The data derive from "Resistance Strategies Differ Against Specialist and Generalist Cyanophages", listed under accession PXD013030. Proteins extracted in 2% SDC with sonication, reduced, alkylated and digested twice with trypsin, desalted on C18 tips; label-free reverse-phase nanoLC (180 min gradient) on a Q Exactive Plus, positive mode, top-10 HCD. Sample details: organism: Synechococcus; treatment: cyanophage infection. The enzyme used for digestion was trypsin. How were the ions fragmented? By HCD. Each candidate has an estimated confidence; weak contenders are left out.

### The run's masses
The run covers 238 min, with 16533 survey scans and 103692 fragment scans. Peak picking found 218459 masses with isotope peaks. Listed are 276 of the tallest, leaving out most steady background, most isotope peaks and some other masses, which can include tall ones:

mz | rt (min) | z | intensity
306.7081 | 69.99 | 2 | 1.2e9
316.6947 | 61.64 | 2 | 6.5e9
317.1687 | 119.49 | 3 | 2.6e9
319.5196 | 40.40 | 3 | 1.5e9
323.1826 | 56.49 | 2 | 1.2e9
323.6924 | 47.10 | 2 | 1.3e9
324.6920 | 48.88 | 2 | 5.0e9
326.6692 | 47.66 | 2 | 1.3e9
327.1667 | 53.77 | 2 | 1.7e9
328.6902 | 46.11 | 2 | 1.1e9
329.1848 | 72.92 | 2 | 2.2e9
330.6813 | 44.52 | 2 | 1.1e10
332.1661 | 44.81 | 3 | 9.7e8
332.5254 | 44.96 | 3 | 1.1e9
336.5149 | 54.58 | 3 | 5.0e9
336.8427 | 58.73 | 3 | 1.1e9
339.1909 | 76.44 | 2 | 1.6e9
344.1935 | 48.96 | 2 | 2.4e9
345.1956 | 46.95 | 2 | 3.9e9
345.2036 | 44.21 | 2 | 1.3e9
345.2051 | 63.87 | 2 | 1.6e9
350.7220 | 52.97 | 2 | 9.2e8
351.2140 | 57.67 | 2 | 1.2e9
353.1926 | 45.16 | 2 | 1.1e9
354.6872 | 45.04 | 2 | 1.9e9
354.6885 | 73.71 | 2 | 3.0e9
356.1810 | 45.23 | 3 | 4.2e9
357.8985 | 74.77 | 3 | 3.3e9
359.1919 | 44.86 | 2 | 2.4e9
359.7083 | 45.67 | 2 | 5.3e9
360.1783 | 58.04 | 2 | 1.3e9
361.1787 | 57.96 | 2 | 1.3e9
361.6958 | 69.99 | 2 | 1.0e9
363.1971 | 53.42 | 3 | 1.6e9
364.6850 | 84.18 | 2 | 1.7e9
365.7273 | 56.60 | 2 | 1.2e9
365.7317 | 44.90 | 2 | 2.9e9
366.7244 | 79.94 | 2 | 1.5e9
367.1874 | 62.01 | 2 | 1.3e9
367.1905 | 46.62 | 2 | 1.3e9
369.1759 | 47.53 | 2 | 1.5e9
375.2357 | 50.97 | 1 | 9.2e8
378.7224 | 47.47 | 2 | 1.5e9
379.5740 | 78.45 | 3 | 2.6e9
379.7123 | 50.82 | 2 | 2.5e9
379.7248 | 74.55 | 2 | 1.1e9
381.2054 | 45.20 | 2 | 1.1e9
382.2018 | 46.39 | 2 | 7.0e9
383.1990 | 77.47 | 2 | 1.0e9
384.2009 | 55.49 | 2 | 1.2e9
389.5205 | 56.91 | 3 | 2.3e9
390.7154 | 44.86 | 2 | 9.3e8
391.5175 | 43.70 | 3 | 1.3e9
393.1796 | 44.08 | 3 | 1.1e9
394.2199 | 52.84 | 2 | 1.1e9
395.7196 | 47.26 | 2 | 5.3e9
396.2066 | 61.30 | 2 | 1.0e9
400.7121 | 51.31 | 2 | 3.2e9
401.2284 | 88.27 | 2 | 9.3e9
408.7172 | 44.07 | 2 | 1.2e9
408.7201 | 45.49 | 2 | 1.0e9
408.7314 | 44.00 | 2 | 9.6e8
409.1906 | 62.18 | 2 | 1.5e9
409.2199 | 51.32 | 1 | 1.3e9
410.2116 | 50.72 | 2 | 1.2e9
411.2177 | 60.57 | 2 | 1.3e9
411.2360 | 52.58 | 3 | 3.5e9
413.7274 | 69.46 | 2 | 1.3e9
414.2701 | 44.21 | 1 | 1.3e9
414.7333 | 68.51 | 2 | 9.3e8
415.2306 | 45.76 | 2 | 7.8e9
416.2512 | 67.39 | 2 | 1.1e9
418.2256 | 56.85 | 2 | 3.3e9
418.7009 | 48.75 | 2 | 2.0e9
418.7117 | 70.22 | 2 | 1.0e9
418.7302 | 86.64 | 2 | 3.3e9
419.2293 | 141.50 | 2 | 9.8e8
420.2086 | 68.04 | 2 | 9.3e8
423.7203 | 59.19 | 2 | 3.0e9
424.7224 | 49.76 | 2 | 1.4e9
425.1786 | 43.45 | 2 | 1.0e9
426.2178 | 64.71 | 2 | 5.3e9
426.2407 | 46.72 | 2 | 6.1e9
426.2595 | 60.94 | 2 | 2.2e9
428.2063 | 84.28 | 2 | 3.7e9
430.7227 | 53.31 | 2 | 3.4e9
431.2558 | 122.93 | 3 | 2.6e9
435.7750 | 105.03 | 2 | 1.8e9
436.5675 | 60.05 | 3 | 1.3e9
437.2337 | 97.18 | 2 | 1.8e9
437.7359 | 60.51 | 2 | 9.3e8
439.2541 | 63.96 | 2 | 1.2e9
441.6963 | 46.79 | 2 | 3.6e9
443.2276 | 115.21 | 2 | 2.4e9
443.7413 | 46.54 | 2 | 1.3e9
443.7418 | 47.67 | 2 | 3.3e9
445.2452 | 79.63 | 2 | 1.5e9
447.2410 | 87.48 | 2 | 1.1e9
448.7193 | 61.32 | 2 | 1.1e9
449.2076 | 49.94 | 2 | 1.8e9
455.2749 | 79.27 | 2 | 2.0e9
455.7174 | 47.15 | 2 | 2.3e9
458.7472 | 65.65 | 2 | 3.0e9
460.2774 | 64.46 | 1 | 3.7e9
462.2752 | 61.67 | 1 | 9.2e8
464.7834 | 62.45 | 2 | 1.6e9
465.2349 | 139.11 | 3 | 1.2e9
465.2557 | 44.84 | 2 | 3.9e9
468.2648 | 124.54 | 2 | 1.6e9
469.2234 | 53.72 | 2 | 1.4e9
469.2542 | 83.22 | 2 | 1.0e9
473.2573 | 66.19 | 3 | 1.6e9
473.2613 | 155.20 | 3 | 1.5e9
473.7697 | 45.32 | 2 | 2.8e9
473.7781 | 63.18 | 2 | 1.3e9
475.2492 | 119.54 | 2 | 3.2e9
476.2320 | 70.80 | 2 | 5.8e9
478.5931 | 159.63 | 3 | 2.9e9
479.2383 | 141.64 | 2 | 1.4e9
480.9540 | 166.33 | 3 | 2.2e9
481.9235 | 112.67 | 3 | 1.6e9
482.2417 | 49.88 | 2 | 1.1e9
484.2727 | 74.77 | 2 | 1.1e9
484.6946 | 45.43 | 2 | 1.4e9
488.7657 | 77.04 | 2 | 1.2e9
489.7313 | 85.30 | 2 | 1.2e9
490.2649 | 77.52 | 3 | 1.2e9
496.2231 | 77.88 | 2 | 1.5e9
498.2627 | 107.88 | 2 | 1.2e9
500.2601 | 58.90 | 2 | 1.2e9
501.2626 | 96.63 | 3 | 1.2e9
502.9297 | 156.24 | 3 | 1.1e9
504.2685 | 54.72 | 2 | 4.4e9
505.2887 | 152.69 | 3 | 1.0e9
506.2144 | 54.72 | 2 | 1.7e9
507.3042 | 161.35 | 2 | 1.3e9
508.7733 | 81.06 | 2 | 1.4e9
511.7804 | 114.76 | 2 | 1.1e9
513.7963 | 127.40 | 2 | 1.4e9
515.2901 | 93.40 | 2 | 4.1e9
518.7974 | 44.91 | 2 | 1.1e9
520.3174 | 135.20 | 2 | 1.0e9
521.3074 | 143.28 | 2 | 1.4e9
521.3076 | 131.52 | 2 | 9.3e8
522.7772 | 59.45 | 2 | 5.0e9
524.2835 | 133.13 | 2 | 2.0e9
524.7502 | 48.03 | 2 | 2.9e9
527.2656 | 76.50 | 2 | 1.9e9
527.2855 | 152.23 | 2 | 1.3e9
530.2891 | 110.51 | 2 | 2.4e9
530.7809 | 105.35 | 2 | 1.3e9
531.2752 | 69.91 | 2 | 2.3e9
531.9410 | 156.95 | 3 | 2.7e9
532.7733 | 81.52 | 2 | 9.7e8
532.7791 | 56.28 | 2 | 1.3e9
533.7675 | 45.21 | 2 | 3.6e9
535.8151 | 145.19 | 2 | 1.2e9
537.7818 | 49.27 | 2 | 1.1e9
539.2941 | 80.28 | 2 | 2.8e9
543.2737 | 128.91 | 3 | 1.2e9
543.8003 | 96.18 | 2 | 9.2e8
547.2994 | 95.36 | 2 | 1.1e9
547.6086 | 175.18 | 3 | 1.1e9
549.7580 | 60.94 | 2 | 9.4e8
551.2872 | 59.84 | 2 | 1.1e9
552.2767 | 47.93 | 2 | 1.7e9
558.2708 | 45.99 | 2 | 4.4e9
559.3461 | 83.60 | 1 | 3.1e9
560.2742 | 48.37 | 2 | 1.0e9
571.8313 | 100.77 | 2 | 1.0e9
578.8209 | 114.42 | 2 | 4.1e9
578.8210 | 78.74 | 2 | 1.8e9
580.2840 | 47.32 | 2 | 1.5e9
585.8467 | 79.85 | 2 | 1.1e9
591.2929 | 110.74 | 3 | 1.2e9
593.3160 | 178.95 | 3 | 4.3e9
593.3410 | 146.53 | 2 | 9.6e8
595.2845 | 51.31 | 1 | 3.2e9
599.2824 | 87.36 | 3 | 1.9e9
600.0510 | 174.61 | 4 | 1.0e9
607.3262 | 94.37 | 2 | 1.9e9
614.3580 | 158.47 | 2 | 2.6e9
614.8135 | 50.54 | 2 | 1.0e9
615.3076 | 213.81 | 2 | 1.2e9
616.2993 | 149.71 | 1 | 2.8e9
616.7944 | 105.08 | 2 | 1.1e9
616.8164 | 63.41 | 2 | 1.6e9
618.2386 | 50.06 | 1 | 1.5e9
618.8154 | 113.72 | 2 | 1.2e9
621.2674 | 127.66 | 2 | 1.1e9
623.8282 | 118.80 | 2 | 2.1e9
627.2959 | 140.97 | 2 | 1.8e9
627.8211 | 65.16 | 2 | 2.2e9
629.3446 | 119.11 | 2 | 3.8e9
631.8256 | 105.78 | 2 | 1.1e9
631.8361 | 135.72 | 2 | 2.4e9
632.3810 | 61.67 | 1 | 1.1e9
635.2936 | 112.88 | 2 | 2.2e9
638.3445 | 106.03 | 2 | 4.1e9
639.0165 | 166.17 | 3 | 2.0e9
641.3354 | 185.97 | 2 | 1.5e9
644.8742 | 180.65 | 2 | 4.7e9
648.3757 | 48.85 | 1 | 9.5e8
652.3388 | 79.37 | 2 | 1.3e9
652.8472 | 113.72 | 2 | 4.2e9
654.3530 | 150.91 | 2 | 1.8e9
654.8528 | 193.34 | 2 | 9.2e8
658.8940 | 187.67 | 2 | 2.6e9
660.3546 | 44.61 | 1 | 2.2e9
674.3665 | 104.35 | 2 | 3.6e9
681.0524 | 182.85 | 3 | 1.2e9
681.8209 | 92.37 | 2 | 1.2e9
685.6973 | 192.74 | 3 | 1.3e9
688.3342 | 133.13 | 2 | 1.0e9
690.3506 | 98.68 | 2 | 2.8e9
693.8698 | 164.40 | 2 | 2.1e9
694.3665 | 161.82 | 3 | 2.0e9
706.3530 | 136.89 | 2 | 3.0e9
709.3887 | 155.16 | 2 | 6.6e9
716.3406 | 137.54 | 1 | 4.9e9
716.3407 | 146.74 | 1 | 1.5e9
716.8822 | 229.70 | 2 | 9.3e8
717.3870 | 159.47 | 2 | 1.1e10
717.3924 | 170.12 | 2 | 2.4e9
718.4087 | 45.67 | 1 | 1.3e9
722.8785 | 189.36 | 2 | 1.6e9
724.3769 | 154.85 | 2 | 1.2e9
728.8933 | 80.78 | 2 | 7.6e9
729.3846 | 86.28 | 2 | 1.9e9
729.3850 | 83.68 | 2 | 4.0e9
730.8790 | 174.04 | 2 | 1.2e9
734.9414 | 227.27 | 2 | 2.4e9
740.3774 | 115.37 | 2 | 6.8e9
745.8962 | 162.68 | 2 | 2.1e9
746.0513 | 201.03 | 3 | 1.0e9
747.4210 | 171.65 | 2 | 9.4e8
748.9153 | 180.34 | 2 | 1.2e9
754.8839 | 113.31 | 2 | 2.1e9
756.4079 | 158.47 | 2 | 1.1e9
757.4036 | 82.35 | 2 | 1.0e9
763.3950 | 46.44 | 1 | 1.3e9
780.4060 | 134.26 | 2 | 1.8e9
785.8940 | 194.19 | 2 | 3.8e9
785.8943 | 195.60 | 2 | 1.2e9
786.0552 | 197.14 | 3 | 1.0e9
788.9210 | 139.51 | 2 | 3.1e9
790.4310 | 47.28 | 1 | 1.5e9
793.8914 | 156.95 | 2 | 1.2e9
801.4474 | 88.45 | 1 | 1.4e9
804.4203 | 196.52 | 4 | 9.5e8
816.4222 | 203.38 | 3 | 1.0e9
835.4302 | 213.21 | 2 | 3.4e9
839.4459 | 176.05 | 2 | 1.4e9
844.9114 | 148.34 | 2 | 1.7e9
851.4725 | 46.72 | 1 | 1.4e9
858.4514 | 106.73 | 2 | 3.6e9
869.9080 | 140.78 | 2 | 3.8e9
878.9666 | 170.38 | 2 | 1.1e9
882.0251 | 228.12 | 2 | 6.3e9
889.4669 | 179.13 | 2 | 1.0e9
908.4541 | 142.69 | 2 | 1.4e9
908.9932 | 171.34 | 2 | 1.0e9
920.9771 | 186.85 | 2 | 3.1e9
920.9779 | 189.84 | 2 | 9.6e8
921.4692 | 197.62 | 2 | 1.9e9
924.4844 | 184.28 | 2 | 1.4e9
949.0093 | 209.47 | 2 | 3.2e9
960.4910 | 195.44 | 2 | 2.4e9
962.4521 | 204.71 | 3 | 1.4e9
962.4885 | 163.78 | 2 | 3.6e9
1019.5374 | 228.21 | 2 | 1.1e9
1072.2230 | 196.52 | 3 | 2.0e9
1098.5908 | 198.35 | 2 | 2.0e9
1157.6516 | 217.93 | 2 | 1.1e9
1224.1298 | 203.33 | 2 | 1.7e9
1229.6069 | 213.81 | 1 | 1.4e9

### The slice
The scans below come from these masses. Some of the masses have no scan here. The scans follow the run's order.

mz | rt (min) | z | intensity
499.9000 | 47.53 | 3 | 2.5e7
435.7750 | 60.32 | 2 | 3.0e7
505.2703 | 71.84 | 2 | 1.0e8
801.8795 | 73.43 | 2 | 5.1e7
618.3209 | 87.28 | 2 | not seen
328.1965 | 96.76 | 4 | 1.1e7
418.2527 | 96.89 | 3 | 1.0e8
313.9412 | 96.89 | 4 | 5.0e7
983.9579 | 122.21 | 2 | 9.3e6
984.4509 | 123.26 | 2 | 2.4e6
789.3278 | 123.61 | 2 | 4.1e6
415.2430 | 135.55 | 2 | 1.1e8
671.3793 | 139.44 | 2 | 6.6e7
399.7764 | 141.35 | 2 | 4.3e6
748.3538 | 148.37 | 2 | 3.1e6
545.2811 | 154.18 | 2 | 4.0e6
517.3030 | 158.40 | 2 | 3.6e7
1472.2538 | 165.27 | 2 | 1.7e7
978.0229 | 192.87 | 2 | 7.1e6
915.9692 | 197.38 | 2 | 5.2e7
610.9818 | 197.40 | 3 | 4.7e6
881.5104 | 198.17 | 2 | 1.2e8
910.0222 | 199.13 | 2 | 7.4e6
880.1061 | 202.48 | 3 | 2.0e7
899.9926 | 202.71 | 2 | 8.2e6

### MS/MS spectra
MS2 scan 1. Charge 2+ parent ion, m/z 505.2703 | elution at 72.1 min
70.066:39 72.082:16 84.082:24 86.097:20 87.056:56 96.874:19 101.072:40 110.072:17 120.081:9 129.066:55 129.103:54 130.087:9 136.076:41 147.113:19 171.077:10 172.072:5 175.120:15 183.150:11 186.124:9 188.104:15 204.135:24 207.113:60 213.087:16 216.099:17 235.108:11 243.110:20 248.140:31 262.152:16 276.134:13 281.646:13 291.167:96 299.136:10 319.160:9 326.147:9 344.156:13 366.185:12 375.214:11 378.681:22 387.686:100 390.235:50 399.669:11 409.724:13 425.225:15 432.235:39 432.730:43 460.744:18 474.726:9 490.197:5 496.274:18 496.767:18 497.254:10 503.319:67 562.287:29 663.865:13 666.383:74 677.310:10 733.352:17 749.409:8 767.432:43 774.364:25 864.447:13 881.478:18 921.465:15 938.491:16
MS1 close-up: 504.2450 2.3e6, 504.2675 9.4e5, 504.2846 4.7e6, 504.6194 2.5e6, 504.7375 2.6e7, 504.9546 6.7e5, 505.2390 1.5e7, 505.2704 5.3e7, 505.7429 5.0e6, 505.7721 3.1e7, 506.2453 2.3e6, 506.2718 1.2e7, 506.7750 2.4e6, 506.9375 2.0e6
Sequences that fit:
  AGNTYLVSGK	firm, 99%
Identified fragments:
72.082  immonium V
84.082  immonium K-NH3
86.097  immonium L/I
87.056  immonium N
101.072  a2
129.066  b2
129.103  y1-H2O
130.087  y1-NH3
136.076  immonium Y
147.113  y1
172.072  int GN
186.124  y2-H2O
188.104  int NT-CO
204.135  y2
216.099  int NT
243.110  b3
291.167  y3
326.147  b4-H2O
344.156  b4
375.214  y7-H2O²⁺
390.235  y4
432.235  y8-H2O²⁺
432.730  y8-NH3²⁺
460.744  y9-H2O²⁺
490.197  b5-NH3
503.319  y5
666.383  y6
767.432  y7
864.447  y8-NH3
881.478  y8
921.465  y9-NH3
938.491  y9

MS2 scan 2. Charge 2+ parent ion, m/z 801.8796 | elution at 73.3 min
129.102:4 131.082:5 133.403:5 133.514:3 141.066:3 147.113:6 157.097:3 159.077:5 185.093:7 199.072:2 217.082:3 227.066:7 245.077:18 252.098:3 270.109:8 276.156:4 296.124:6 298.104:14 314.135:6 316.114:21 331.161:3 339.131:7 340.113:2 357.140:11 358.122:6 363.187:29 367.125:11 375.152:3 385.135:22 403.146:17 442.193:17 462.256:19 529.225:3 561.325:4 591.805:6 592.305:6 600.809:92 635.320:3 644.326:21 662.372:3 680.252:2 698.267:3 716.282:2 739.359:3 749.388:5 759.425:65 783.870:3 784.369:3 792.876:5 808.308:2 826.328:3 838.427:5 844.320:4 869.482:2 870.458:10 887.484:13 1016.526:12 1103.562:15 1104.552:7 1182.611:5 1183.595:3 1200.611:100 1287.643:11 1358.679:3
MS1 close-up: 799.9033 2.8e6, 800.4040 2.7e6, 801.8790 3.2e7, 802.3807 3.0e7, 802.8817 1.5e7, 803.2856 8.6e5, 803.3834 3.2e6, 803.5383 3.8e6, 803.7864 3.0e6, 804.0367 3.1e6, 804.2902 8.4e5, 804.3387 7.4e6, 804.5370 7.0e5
Sequences that fit:
  EDASPSEQPTVVSEK	firm, 99%
Identified fragments:
129.102  y1-H2O
131.082  int AS-CO
141.066  int AS-H2O
147.113  y1
157.097  int SP-CO
159.077  int AS
185.093  int SP
217.082  a2
227.066  b2-H2O
245.077  b2
276.156  y2
296.124  int PSE-H2O
298.104  b3-H2O
314.135  int PSE
316.114  b3
363.187  y3
375.152  a4
385.135  b4-H2O
403.146  b4
442.193  int PSEQ
462.256  y4
561.325  y5
591.805  y11-H2O²⁺
592.305  y11-H2O²⁺ iso1
600.809  y11²⁺
635.320  y12-H2O²⁺
644.326  y12²⁺
662.372  y6
698.267  b7-H2O
759.425  y7
792.876  parent-H2O²⁺
826.328  b8-H2O
870.458  y8-NH3
887.484  y8
1016.526  y9
1103.562  y10
1182.611  y11-H2O
1183.595  y11-NH3
1200.611  y11
1287.643  y12
1358.679  y13

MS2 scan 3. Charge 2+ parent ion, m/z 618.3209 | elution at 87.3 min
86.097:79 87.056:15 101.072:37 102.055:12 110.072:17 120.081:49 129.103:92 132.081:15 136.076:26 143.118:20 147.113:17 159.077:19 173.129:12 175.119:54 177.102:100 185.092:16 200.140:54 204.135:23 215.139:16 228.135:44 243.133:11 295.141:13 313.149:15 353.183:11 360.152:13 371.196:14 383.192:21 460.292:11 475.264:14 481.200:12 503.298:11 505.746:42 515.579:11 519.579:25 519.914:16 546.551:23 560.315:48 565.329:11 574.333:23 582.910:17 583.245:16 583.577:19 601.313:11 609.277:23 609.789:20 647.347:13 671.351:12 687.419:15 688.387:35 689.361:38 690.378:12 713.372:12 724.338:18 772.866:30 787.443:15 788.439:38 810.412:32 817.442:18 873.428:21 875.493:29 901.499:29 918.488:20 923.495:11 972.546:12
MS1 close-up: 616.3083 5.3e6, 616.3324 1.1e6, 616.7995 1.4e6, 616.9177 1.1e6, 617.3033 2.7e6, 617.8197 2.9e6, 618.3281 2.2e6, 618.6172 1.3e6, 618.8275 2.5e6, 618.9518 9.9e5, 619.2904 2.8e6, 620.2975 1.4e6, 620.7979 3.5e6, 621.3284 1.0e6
Sequences that fit:
  PSQIYSGSQLR	firm, 99%
Identified fragments:
86.097  immonium L/I
101.072  immonium Q
136.076  immonium Y
175.119  y1
185.092  b2
295.141  b3-H2O
313.149  b3
360.152  int SGSQ
503.298  y4
560.315  y5
647.347  y6
810.412  y7
923.495  y8

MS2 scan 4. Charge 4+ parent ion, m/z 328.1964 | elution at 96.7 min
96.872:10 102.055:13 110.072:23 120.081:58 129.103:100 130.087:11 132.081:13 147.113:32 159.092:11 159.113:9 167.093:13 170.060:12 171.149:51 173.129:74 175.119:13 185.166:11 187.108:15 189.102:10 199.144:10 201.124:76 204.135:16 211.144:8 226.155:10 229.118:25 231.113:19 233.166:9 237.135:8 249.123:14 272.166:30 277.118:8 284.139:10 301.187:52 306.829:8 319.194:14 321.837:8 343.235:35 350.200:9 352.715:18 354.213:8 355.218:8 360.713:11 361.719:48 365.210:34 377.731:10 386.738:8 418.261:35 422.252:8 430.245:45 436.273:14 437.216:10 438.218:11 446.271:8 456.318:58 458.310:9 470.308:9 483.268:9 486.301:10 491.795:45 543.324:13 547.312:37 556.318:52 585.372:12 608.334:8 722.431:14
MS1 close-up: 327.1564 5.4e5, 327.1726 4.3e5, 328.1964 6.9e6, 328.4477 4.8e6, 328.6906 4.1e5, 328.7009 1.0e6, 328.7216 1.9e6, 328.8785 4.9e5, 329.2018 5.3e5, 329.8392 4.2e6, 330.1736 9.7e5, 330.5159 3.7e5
Sequences that fit:
  VVEFLHVK(+57.02)PGK	fair, 75%
Identified fragments:
102.055  immonium E
110.072  immonium H
120.081  immonium F
129.103  y1-H2O
130.087  y1-NH3
147.113  y1
171.149  a2
187.108  y2-NH3
199.144  b2
204.135  y2
301.187  y3
361.719  y6²⁺
418.261  y7²⁺
422.252  int HVK(+57.02)
486.301  y4
491.795  y8²⁺
547.312  y9-H2O²⁺
556.318  y9²⁺
585.372  y5
722.431  y6

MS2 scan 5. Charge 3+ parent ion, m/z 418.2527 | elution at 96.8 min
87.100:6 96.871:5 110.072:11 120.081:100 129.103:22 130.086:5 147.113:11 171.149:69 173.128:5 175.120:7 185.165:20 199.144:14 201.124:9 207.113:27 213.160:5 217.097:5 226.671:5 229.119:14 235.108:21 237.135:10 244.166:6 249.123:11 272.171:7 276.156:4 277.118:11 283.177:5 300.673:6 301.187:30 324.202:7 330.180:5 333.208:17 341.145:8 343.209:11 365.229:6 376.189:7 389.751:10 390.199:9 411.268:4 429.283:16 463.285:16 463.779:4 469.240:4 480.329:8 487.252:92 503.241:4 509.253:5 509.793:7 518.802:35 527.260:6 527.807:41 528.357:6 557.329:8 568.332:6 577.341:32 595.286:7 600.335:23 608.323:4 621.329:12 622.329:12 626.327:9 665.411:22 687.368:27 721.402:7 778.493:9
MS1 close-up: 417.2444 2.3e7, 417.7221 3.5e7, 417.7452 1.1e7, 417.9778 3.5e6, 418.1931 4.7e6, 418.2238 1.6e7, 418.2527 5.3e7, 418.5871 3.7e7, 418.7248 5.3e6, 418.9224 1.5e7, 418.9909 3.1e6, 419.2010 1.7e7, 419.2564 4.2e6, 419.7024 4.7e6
Sequences that fit:
  VVEFLHVKPGK	firm, 99%
Identified fragments:
110.072  immonium H
120.081  immonium F
129.103  y1-H2O
130.086  y1-NH3
147.113  y1
171.149  a2
199.144  b2
201.124  int VE-CO
229.119  int VE
237.135  int HV
249.123  int EF-CO
277.118  int EF
283.177  y3-H2O
301.187  y3
333.208  y6²⁺
365.229  int HVK
376.189  int VEF
389.751  y7²⁺
429.283  y4
463.285  y8²⁺
518.802  y9-H2O²⁺
527.260  int EFLH
527.807  y9²⁺
528.357  y5
568.332  y10-H2O²⁺
577.341  y10²⁺
665.411  y6
778.493  y7

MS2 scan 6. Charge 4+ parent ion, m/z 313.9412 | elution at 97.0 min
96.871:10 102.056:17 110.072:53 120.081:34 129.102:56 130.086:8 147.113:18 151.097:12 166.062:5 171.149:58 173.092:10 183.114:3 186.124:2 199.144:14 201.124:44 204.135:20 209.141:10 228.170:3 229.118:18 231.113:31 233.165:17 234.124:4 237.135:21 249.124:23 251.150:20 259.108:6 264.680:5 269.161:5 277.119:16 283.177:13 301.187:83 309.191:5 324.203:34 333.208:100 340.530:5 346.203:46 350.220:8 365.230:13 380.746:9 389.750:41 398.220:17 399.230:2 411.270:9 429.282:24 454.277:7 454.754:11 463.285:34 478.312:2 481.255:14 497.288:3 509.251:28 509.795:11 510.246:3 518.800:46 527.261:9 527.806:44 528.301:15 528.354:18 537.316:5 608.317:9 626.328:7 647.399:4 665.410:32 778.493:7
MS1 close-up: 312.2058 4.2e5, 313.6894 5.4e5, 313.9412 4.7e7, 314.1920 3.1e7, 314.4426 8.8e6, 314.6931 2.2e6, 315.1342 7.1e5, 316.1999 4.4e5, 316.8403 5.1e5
The same neutral mass as scan 5, at another charge and at about the same time. The peaks in common include that scan's y4, y5, y6, y6²⁺, y7, y7²⁺, y8²⁺ and y9²⁺.
Sequences that fit:
  VVEFLHVKPGK	firm, 99%
Identified fragments:
102.056  immonium E
110.072  immonium H
120.081  immonium F
129.102  y1-H2O
130.086  y1-NH3
147.113  y1
151.097  y3²⁺
171.149  a2
186.124  y2-H2O
199.144  b2
201.124  int VE-CO
204.135  y2
209.141  int HV-CO
228.170  int VK
229.118  int VE
237.135  int HV
249.124  int EF-CO
251.150  int LH
259.108  int EF-H2O
264.680  y5²⁺
277.119  int EF
283.177  y3-H2O
301.187  y3
309.191  y8³⁺
333.208  y6²⁺
350.220  int LHV
365.230  int HVK
389.750  y7²⁺
398.220  int FLH
411.270  y4-H2O
429.282  y4
463.285  y8²⁺
478.312  int LHVK
497.288  int FLHV
518.800  y9-H2O²⁺
527.261  int EFLH
527.806  y9²⁺
528.354  y5
665.410  y6
778.493  y7

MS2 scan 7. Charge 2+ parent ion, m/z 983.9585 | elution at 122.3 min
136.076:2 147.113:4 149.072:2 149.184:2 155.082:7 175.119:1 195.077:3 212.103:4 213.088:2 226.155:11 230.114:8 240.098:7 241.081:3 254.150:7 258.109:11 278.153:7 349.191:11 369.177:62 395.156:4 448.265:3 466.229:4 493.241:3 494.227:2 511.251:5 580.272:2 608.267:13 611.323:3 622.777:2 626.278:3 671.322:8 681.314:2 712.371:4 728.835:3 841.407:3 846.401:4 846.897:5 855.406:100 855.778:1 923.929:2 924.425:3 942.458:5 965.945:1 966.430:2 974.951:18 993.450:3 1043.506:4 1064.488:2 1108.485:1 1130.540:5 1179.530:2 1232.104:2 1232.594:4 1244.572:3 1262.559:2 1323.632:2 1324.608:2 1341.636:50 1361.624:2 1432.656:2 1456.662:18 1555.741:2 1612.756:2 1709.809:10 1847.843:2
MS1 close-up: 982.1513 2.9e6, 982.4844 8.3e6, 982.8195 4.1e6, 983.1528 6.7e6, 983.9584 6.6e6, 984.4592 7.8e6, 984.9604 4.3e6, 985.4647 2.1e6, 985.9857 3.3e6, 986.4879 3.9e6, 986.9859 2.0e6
Sequences that fit:
  QEPGVDPNSTTETYVAMK	firm, 99%
Identified fragments:
136.076  immonium Y
147.113  y1
155.082  int PG
212.103  int PN
213.088  int DP
230.114  a2
240.098  b2-H2O
241.081  b2-NH3
254.150  int PGV
258.109  b2
278.153  y2
349.191  y3
369.177  int PGVD
395.156  b4-NH3
466.229  int PGVDP
493.241  b5-H2O
494.227  b5-NH3
511.251  b5
580.272  int PGVDPN
608.267  b6-H2O
611.323  y5
626.278  b6
671.322  y12²⁺
712.371  y6
728.835  y13²⁺
841.407  y7
846.401  y16-H2O²⁺
846.897  y16-NH3²⁺
855.406  y16²⁺
942.458  y8
974.951  parent-H2O²⁺
1043.506  y9
1108.485  b11-H2O
1130.540  y10
1244.572  y11
1323.632  y12-H2O
1324.608  y12-NH3
1341.636  y12
1456.662  y13
1555.741  y14
1612.756  y15
1709.809  y16

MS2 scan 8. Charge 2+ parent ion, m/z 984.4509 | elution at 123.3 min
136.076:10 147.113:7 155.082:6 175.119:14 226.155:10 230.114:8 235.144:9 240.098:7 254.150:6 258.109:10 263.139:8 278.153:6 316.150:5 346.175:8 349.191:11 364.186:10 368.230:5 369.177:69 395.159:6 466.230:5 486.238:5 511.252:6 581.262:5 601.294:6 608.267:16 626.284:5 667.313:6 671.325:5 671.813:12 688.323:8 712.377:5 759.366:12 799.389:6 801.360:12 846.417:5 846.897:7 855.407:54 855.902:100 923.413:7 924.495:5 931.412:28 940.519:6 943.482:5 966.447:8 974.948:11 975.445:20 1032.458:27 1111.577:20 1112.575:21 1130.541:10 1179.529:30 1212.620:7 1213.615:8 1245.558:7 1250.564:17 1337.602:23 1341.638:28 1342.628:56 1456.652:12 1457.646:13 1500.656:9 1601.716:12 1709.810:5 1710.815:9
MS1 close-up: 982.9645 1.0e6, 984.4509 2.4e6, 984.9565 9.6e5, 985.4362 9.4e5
Relative to scan 7, this peptide measures about 0.98 Da heavier. Shared peaks include that scan's b2, b5, b6, y1, y2, y3, y6 and y10. Moved by the same mass, divided by the ion's charge: that scan's y11 to 1245.558, y12 to 1342.628, y12²⁺ to 671.813, y13 to 1457.646, y16²⁺ to 855.902.
Sequences that fit:
  QEPGVDPN(+0.98)STTETYVAMK	firm, 98%
Identified fragments:
136.076  immonium Y
147.113  y1
230.114  a2
240.098  b2-H2O
254.150  int PGV
258.109  b2
278.153  y2
346.175  int TYV-H2O
349.191  y3
364.186  int TYV
369.177  int PGVD
395.159  b4-NH3
466.230  int PGVDP
511.252  b5
581.262  int PGVDPN(+0.98)
608.267  b6-H2O
626.284  b6
671.813  y12²⁺
712.377  y6
846.897  y16-H2O²⁺
855.902  y16²⁺
975.445  parent-H2O²⁺
1130.541  y10
1245.558  y11
1342.628  y12
1457.646  y13
1601.716  b15-H2O

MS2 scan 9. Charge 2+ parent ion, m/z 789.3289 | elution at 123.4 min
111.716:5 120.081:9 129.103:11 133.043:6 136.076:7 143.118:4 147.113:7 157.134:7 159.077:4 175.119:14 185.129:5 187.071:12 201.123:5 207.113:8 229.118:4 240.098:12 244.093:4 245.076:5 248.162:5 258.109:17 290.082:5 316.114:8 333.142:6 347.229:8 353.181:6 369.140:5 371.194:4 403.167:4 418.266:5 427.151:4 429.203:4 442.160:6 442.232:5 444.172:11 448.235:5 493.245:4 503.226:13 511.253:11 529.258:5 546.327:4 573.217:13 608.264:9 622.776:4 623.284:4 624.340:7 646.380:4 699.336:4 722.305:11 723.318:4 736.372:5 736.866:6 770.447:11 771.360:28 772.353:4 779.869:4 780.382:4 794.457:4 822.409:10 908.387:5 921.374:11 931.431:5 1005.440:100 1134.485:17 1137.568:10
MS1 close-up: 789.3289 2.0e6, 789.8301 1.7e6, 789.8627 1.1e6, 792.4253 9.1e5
Sequences that fit: unidentified

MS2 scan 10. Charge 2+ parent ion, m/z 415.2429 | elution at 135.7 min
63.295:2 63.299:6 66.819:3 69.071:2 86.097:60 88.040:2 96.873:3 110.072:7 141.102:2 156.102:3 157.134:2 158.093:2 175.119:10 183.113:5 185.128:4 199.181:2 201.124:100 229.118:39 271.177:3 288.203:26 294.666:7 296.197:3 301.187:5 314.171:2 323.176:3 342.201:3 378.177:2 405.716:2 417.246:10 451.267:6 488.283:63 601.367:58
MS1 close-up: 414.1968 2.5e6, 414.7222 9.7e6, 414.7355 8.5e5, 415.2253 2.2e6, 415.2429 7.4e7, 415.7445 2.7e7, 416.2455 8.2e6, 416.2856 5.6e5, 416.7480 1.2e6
Sequences that fit:
  DLIAEIR	fair, 80%
Identified fragments:
86.097  immonium L/I
88.040  a1
157.134  int IA-CO
158.093  y1-NH3
175.119  y1
185.128  int IA
201.124  a2
229.118  b2
271.177  y2-NH3
288.203  y2
301.187  y5²⁺
314.171  int IAE
342.201  b3
417.246  y3
488.283  y4
601.367  y5

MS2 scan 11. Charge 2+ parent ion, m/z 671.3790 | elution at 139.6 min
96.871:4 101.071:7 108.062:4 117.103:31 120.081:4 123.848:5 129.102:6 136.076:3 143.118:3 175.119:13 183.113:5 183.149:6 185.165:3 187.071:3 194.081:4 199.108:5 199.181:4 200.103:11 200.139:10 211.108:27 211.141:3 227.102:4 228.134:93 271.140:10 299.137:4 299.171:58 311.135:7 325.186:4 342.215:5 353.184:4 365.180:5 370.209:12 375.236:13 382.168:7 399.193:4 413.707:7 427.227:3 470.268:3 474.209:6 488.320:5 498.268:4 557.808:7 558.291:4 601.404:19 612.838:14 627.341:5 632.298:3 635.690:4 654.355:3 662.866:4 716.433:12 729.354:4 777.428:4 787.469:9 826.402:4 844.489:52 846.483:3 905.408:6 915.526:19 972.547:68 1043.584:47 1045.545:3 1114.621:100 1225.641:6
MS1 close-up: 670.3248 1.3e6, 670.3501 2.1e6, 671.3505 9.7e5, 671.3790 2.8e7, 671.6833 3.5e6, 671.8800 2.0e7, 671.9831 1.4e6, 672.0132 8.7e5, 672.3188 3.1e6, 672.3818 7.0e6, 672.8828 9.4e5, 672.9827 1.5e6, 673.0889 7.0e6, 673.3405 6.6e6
Sequences that fit:
  VQAAGAGADLISLR	firm, 99%
Identified fragments:
101.071  immonium Q
175.119  y1
187.071  int AD
200.103  int QA
200.139  a2
211.108  b2-NH3
228.134  b2
271.140  int QAA
299.171  b3
342.215  a4
353.184  b4-NH3
370.209  b4
375.236  y3
427.227  b5
488.320  y4
498.268  b6
601.404  y5
612.838  y13-H2O²⁺
662.866  parent-NH3²⁺
716.433  y6
787.469  y7
844.489  y8
915.526  y9
972.547  y10
1043.584  y11
1114.621  y12

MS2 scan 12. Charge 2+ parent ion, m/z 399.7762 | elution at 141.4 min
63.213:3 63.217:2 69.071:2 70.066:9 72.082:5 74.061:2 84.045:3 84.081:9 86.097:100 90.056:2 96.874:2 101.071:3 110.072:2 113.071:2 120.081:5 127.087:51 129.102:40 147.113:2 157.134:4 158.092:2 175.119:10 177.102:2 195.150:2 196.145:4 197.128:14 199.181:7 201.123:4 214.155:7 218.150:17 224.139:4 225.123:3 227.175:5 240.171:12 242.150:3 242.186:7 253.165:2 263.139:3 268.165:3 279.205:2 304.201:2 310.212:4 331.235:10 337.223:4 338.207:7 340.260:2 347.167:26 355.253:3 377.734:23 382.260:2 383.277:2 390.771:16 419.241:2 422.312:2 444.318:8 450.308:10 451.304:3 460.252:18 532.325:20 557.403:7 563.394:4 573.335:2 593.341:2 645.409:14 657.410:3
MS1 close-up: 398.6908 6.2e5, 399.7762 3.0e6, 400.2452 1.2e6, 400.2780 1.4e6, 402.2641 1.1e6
Sequences that fit:
  QLLLLKA	firm, 99%
Identified fragments:
84.045  immonium Q-NH3
84.081  immonium K-NH3
86.097  immonium L/I
90.056  y1
101.071  a1
201.123  y2-NH3
214.155  a2
218.150  y2
224.139  b2-H2O
225.123  b2-NH3
242.150  b2
279.205  y5²⁺
331.235  y3
337.223  b3-H2O
338.207  b3-NH3
340.260  int LLL
355.253  b6²⁺
390.771  parent-H2O²⁺
444.318  y4
450.308  b4-H2O
557.403  y5
563.394  b5-H2O

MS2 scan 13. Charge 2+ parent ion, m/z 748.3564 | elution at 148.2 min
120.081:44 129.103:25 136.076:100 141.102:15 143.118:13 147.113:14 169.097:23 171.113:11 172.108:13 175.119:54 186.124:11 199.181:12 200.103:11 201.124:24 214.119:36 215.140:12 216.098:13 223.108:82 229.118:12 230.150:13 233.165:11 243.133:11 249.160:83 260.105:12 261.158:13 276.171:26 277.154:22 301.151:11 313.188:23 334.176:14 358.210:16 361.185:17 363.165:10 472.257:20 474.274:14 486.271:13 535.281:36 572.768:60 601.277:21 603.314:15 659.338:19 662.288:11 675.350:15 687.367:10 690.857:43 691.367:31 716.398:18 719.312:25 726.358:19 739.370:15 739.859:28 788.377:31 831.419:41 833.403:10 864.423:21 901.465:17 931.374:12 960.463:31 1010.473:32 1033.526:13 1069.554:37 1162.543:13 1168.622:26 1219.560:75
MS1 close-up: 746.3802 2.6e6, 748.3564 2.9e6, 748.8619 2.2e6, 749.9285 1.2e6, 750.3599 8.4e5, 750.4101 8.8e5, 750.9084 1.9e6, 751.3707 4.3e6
Sequences that fit:
  LYGW(+15.99)EDLELGER	good, 90%
Identified fragments:
136.076  immonium Y
175.119  y1
249.160  a2
277.154  b2
334.176  b3
361.185  y3
474.274  y4
572.768  y9-H2O²⁺
601.277  y10-H2O²⁺
603.314  y5
716.398  y6
831.419  y7
960.463  y8
1162.543  y9
1219.560  y10

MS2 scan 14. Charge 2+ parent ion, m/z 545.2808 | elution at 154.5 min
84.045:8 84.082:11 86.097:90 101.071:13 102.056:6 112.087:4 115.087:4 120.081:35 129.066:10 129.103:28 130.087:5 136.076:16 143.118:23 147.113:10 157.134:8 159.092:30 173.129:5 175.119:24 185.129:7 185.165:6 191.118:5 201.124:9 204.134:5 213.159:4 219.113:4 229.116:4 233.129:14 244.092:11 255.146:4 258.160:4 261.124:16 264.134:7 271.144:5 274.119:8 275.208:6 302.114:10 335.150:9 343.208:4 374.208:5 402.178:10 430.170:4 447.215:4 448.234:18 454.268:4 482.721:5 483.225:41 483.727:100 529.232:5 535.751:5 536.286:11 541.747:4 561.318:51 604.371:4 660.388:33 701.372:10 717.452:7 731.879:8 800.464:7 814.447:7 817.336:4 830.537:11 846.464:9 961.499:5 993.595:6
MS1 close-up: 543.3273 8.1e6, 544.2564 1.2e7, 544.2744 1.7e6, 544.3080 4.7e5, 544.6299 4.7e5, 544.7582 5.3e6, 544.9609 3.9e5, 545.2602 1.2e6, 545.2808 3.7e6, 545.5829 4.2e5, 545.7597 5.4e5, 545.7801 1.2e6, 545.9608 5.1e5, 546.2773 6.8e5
Sequences that fit:
  GADWVLIC(+57.02)R	firm, 99%
Identified fragments:
86.097  immonium L/I
101.071  a2
112.087  immonium R-NH3
129.066  b2
159.092  immonium W
175.119  y1
244.092  b3
335.150  y2
402.178  a4
430.170  b4
448.234  y3
561.318  y4
660.388  y5
846.464  y6
961.499  y7

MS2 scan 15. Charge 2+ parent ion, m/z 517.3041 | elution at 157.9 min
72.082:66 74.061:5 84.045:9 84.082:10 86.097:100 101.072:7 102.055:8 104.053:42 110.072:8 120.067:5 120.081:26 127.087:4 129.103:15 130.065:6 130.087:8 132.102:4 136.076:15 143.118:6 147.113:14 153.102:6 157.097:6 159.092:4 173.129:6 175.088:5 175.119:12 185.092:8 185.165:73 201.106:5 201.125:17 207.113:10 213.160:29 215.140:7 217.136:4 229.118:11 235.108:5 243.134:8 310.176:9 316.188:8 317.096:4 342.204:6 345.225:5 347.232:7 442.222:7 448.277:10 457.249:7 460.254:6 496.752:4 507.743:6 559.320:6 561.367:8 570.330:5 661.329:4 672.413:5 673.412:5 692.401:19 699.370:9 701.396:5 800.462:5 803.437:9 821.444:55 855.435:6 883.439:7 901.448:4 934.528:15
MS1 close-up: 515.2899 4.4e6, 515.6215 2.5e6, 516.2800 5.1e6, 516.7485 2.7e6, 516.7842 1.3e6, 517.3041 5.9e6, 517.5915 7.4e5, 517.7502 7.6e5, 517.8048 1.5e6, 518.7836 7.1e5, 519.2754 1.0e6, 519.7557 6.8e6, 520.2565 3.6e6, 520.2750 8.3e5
Sequences that fit:
  VLEMLTSLK	firm, 99%
Identified fragments:
72.082  immonium V
74.061  immonium T
84.045  immonium E-H2O
84.082  immonium K-NH3
86.097  immonium L/I
102.055  immonium E
104.053  immonium M
129.103  y1-H2O
130.087  y1-NH3
147.113  y1
173.129  int SL-CO
185.165  a2
201.125  int SL
213.160  b2
215.140  int LT
243.134  int LE
342.204  b3
347.232  y3
448.277  y4
692.401  y6
803.437  y7-H2O
821.444  y7
934.528  y8

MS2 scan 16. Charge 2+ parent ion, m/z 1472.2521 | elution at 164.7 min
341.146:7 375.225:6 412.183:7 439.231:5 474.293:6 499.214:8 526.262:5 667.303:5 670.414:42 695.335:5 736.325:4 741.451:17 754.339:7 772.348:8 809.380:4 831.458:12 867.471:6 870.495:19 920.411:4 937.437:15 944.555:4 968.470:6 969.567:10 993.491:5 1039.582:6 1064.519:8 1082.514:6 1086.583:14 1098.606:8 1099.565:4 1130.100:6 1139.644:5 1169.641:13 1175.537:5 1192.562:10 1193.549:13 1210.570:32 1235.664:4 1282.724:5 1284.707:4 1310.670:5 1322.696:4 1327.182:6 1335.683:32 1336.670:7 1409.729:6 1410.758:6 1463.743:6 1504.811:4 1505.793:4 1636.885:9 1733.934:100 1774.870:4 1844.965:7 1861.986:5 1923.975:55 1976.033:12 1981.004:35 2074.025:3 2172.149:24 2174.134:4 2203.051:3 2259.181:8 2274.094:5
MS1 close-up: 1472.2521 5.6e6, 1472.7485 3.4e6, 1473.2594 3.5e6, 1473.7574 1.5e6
Sequences that fit:
  SSVPNEASPVNQPPEQIAEVEAPVVEVK	firm, 99%
Identified fragments:
341.146  int PNE
375.225  y3
412.183  int PNEA
439.231  int PVNQ
474.293  y4
499.214  int PNEAS
667.303  b7-H2O
670.414  y6
741.451  y7
754.339  b8-H2O
772.348  b8
867.471  y16²⁺
870.495  y8
968.470  b10
969.567  y9
1082.514  b11
1086.583  y20²⁺
1098.606  y10
1130.100  y21²⁺
1169.641  y11
1192.562  b12-H2O
1193.549  b12-NH3
1210.570  b12
1282.724  y12
1327.182  y25-NH3²⁺
1335.683  y25²⁺
1463.743  parent-NH3²⁺
1636.885  y15
1733.934  y16
1774.870  b17
1844.965  y17-NH3
1861.986  y17
1976.033  y18
2074.025  b20
2172.149  y20
2203.051  b21
2259.181  y21
2274.094  b22

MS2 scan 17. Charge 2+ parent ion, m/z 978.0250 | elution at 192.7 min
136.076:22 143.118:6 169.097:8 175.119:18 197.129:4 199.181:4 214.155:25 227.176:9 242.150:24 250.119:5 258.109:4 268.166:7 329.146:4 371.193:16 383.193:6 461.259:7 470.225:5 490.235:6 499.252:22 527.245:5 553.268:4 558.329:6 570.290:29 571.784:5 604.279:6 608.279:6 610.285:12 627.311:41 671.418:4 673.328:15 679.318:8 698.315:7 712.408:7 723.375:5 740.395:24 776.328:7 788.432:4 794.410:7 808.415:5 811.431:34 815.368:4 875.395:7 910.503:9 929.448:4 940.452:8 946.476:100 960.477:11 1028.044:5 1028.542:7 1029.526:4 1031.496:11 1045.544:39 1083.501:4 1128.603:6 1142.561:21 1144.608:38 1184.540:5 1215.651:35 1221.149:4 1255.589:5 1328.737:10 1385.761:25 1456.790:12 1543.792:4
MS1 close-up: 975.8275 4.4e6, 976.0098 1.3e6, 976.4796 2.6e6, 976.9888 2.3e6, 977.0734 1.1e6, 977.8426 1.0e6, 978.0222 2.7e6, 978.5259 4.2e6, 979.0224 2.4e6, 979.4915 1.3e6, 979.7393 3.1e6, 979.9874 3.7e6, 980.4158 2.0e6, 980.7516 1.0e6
Sequences that fit:
  (+57.02)-ALEQAGLAVVPGLAFGNDR	fair, 65%
Identified fragments:
175.119  y1
197.129  int VP
214.155  a2
242.150  b2
258.109  int EQ
268.166  int PGL
329.146  int EQA
371.193  b3
499.252  b4
553.268  b5-NH3
570.290  b5
608.279  y5
610.285  b6-NH3
627.311  b6
679.318  y6
723.375  b7-NH3
740.395  b7
794.410  b8-NH3
811.431  b8
910.503  b9
929.448  y9-NH3
946.476  y9
1045.544  y10
1144.608  y11
1215.651  y12
1328.737  y13
1385.761  y14
1456.790  y15

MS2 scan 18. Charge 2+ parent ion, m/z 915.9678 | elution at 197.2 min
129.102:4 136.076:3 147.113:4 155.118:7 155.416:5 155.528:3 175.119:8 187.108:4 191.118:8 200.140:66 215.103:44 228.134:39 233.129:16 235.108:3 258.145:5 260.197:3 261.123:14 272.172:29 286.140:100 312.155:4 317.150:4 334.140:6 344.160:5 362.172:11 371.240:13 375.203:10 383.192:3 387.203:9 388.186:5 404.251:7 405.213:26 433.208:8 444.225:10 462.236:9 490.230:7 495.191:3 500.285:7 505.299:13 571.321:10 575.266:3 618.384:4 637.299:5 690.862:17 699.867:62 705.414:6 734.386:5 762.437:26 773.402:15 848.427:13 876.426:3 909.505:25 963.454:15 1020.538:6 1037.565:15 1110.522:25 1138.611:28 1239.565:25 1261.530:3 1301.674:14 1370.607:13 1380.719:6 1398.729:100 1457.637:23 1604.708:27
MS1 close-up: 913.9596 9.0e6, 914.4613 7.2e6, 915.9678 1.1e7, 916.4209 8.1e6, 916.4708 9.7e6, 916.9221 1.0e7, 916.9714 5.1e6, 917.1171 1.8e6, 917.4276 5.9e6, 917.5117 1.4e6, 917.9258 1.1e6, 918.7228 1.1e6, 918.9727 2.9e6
Sequences that fit:
  VDAFPYTQFGSITGSLK	firm, 99%
Identified fragments:
129.102  y1-H2O
136.076  immonium Y
147.113  y1
187.108  a2
215.103  b2
233.129  int PY-CO
258.145  a3
260.197  y2
261.123  int PY
286.140  b3
334.140  int DAF
344.160  int PYT-H2O
362.172  int PYT
404.251  y4
405.213  a4
433.208  b4
490.230  int PYTQ
505.299  y5
618.384  y6
637.299  int PYTQF
690.862  y13-H2O²⁺
699.867  y13²⁺
705.414  y7
762.437  y8
773.402  y14²⁺
909.505  y9
1020.538  y10-NH3
1037.565  y10
1138.611  y11
1301.674  y12
1380.719  y13-H2O
1398.729  y13

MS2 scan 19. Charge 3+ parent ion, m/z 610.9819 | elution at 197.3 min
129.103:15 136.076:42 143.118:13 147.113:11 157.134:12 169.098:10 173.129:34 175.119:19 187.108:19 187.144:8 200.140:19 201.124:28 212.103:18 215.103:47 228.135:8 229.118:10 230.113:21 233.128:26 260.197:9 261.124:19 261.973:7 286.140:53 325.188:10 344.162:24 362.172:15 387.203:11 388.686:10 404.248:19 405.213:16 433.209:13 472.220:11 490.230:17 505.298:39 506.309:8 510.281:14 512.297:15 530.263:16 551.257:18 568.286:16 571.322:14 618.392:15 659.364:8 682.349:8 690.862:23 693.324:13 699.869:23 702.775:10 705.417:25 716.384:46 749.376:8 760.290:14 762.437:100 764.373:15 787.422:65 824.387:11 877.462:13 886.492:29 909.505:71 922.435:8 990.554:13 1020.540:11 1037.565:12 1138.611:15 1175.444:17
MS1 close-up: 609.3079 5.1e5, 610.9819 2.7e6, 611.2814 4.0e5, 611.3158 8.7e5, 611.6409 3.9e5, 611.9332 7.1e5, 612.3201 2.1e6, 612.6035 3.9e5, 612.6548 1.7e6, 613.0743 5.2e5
The same neutral mass as scan 18, in a different charge state and at about the same time. The peaks in common include scan 18's y4, y5, y7, y8, y9, y10, y11 and y13²⁺.
Sequences that fit:
  VDAFPYTQFGSITGSLK	firm, 99%
Identified fragments:
129.103  y1-H2O
136.076  immonium Y
147.113  y1
173.129  int SI-CO
187.108  a2
201.124  int SI
212.103  int TQ-H2O
215.103  b2
230.113  int TQ
233.128  int PY-CO
260.197  y2
261.124  int PY
286.140  b3
344.162  int PYT-H2O
362.172  int PYT
404.248  y4
405.213  a4
433.209  b4
490.230  int PYTQ
505.298  y5
510.281  y10-H2O²⁺
530.263  b5
690.862  y13-H2O²⁺
693.324  b6
699.869  y13²⁺
705.417  y7
762.437  y8
909.505  y9
922.435  b8
1020.540  y10-NH3
1037.565  y10
1138.611  y11

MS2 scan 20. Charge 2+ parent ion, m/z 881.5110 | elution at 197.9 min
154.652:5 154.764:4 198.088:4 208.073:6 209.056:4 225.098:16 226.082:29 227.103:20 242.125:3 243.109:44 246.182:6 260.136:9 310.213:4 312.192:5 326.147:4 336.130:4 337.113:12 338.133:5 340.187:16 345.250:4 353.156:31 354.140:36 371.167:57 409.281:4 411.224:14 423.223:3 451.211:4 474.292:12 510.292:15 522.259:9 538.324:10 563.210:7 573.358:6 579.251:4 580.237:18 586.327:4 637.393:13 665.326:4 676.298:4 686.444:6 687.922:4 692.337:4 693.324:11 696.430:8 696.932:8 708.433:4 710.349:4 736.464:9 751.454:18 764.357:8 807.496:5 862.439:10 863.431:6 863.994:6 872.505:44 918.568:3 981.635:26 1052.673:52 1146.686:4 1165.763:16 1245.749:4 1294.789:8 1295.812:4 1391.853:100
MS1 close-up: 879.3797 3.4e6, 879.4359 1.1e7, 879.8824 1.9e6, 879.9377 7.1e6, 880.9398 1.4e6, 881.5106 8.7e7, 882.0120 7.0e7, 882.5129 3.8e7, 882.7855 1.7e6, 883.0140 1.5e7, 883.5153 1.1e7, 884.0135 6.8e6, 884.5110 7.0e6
Sequences that fit:
  QNQPEIAVPVLVEVVK	firm, 99%
Identified fragments:
225.098  b2-H2O
226.082  b2-NH3
227.103  int PE
243.109  b2
246.182  y2
310.213  int PVL
340.187  int PEI
345.250  y3
353.156  b3-H2O
354.140  b3-NH3
371.167  b3
409.281  int VPVL
411.224  int PEIA
474.292  y4
510.292  int PEIAV
538.324  int PVLVE
573.358  y5
579.251  b5-H2O
580.237  b5-NH3
637.393  int PVLVEV
686.444  y6
687.922  y13-NH3²⁺
692.337  b6-H2O
693.324  b6-NH3
696.430  y13²⁺
696.932  y13²⁺ iso1
710.349  b6
751.454  y14-H2O²⁺
764.357  b7-NH3
862.439  b8-H2O
863.431  b8-NH3
872.505  parent-H2O²⁺
981.635  y9
1052.673  y10
1165.763  y11
1294.789  y12
1391.853  y13

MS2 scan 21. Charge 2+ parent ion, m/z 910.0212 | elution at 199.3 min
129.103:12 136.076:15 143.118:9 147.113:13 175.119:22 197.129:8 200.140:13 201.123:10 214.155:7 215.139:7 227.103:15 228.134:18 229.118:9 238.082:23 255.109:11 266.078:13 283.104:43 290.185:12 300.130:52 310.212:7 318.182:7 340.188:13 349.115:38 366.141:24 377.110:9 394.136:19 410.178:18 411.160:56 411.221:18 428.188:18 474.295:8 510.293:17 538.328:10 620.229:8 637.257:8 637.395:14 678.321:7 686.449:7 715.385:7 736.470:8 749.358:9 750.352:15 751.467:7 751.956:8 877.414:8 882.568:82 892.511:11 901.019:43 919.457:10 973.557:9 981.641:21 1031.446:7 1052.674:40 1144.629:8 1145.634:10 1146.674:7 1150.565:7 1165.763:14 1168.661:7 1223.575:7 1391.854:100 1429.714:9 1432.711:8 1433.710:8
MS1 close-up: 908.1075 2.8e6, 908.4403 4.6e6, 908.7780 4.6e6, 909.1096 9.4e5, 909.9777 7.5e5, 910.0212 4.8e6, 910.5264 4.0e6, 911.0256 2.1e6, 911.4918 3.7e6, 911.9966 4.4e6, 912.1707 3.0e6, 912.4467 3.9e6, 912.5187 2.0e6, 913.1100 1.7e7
Against scan 20, this peptide measures about 57.02 Da heavier. Shared peaks include scan 20's y4, y6, y9, y10, y11 and y13. Shifted by that mass: that scan's b2 to 300.130, b3 to 428.188.
Sequences that fit:
  (+57.02)-QNQPEIAVPVLVEVVK	tentative, 50%
Identified fragments:
129.103  y1-H2O
147.113  y1
197.129  int VP
201.123  int VE-CO
227.103  int PE
229.118  int VE
283.104  b2-NH3
300.130  b2
310.212  int PVL
340.188  int PEI
410.178  b3-H2O
411.160  b3-NH3
411.221  int PEIA
428.188  b3
474.295  y4
510.293  int PEIAV
538.328  int PVLVE
637.257  b5-NH3
637.395  int PVLVEV
686.449  y6
749.358  b6-H2O
750.352  b6-NH3
751.467  y14-H2O²⁺
751.956  y14-NH3²⁺
882.568  y8
901.019  parent-H2O²⁺
919.457  b8-H2O
981.641  y9
1052.674  y10
1165.763  y11
1391.854  y13

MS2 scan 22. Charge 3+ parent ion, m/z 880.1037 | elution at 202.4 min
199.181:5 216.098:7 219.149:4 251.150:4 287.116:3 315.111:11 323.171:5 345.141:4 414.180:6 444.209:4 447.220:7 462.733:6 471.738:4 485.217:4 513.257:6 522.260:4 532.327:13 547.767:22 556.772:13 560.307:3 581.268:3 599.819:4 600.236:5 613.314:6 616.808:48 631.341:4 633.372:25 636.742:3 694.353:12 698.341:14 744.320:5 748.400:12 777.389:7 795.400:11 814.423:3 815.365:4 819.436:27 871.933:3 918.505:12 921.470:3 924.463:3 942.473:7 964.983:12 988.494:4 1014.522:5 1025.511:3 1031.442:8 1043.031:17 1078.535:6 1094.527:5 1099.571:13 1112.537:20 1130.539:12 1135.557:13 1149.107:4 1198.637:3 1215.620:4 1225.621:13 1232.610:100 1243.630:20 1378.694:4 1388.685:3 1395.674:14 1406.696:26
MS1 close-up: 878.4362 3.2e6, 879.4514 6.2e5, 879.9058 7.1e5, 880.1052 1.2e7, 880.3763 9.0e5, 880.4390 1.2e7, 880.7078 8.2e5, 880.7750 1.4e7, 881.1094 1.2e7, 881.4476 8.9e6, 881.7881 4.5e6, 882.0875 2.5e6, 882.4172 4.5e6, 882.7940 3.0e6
Sequences that fit:
  LHGESGITFTSLYPGC(+57.02)VADTPLFR	firm, 99%
Identified fragments:
251.150  b2
315.111  int PGC(+57.02)
414.180  int PGC(+57.02)V
462.733  b9-H2O²⁺
471.738  b9²⁺
485.217  int PGC(+57.02)VA
513.257  b10-H2O²⁺
522.260  b10²⁺
532.327  y4
556.772  b11-H2O²⁺
581.268  b6
613.314  b12-H2O²⁺
616.808  y11²⁺
633.372  y5
694.353  b7
698.341  y12²⁺
748.400  y6
777.389  b8-H2O
795.400  b8
819.436  y7
918.505  y8
924.463  b9-H2O
942.473  b9
1025.511  b10-H2O
1078.535  y9
1112.537  b11-H2O
1130.539  b11
1135.557  y10
1225.621  b12-H2O
1232.610  y11
1243.630  b12
1378.694  a13
1388.685  b13-H2O
1395.674  y12
1406.696  b13

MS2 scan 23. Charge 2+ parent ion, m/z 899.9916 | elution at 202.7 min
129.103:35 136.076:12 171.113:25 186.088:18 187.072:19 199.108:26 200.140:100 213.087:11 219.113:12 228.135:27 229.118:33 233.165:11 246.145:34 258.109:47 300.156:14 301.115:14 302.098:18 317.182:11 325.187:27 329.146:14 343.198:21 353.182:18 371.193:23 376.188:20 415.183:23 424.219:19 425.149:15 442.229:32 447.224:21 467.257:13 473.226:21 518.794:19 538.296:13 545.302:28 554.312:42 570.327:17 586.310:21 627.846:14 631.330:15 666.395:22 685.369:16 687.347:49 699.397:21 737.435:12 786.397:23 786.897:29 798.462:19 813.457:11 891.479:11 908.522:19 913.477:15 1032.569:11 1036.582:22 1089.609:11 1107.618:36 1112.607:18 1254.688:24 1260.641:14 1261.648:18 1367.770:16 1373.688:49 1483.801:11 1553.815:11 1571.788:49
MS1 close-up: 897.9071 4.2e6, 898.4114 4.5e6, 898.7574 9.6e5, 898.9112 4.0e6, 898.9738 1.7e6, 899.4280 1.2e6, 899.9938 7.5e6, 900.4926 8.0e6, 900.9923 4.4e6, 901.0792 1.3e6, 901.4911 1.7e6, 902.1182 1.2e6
Sequences that fit:
  EGAIAKPQLQAFLDANL	firm, 99%
Identified fragments:
187.072  b2
228.135  y2-H2O
229.118  y2-NH3
246.145  y2
258.109  b3
300.156  y3-NH3
301.115  int DAN
317.182  y3
343.198  a4
353.182  b4-H2O
371.193  b4
376.188  int FLD
415.183  y4-NH3
424.219  b5-H2O
442.229  b5
447.224  int AFLD
518.794  b10²⁺
538.296  int PQLQA
554.312  b11²⁺
570.327  b6
627.846  b12²⁺
685.369  int PQLQAF
891.479  parent-NH3²⁺
908.522  b9
1036.582  b10
1089.609  b11-H2O
1107.618  b11
1254.688  b12
1367.770  b13

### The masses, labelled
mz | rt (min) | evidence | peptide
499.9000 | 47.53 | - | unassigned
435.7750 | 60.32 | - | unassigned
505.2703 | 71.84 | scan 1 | AGNTYLVSGK
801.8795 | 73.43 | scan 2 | EDASPSEQPTVVSEK
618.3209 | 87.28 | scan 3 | PSQIYSGSQLR
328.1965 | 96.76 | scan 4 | VVEFLHVK(+57.02)PGK (uncertain)
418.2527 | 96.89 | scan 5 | VVEFLHVKPGK
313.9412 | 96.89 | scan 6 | VVEFLHVKPGK
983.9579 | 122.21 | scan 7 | QEPGVDPNSTTETYVAMK
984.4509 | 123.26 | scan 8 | QEPGVDPN(+0.98)STTETYVAMK
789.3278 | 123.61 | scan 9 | unassigned
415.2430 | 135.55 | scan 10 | DLIAEIR (uncertain)
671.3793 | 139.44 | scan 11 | VQAAGAGADLISLR
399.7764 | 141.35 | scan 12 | QLLLLKA
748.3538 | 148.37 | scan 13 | LYGW(+15.99)EDLELGER
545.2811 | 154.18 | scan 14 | GADWVLIC(+57.02)R
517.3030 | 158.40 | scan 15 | VLEMLTSLK
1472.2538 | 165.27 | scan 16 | SSVPNEASPVNQPPEQIAEVEAPVVEVK
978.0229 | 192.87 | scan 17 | (+57.02)-ALEQAGLAVVPGLAFGNDR (uncertain)
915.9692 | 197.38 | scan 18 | VDAFPYTQFGSITGSLK
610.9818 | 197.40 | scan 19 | VDAFPYTQFGSITGSLK
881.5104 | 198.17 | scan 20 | QNQPEIAVPVLVEVVK
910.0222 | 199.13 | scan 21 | (+57.02)-QNQPEIAVPVLVEVVK (uncertain)
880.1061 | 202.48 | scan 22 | LHGESGITFTSLYPGC(+57.02)VADTPLFR
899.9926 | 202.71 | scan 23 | EGAIAKPQLQAFLDANL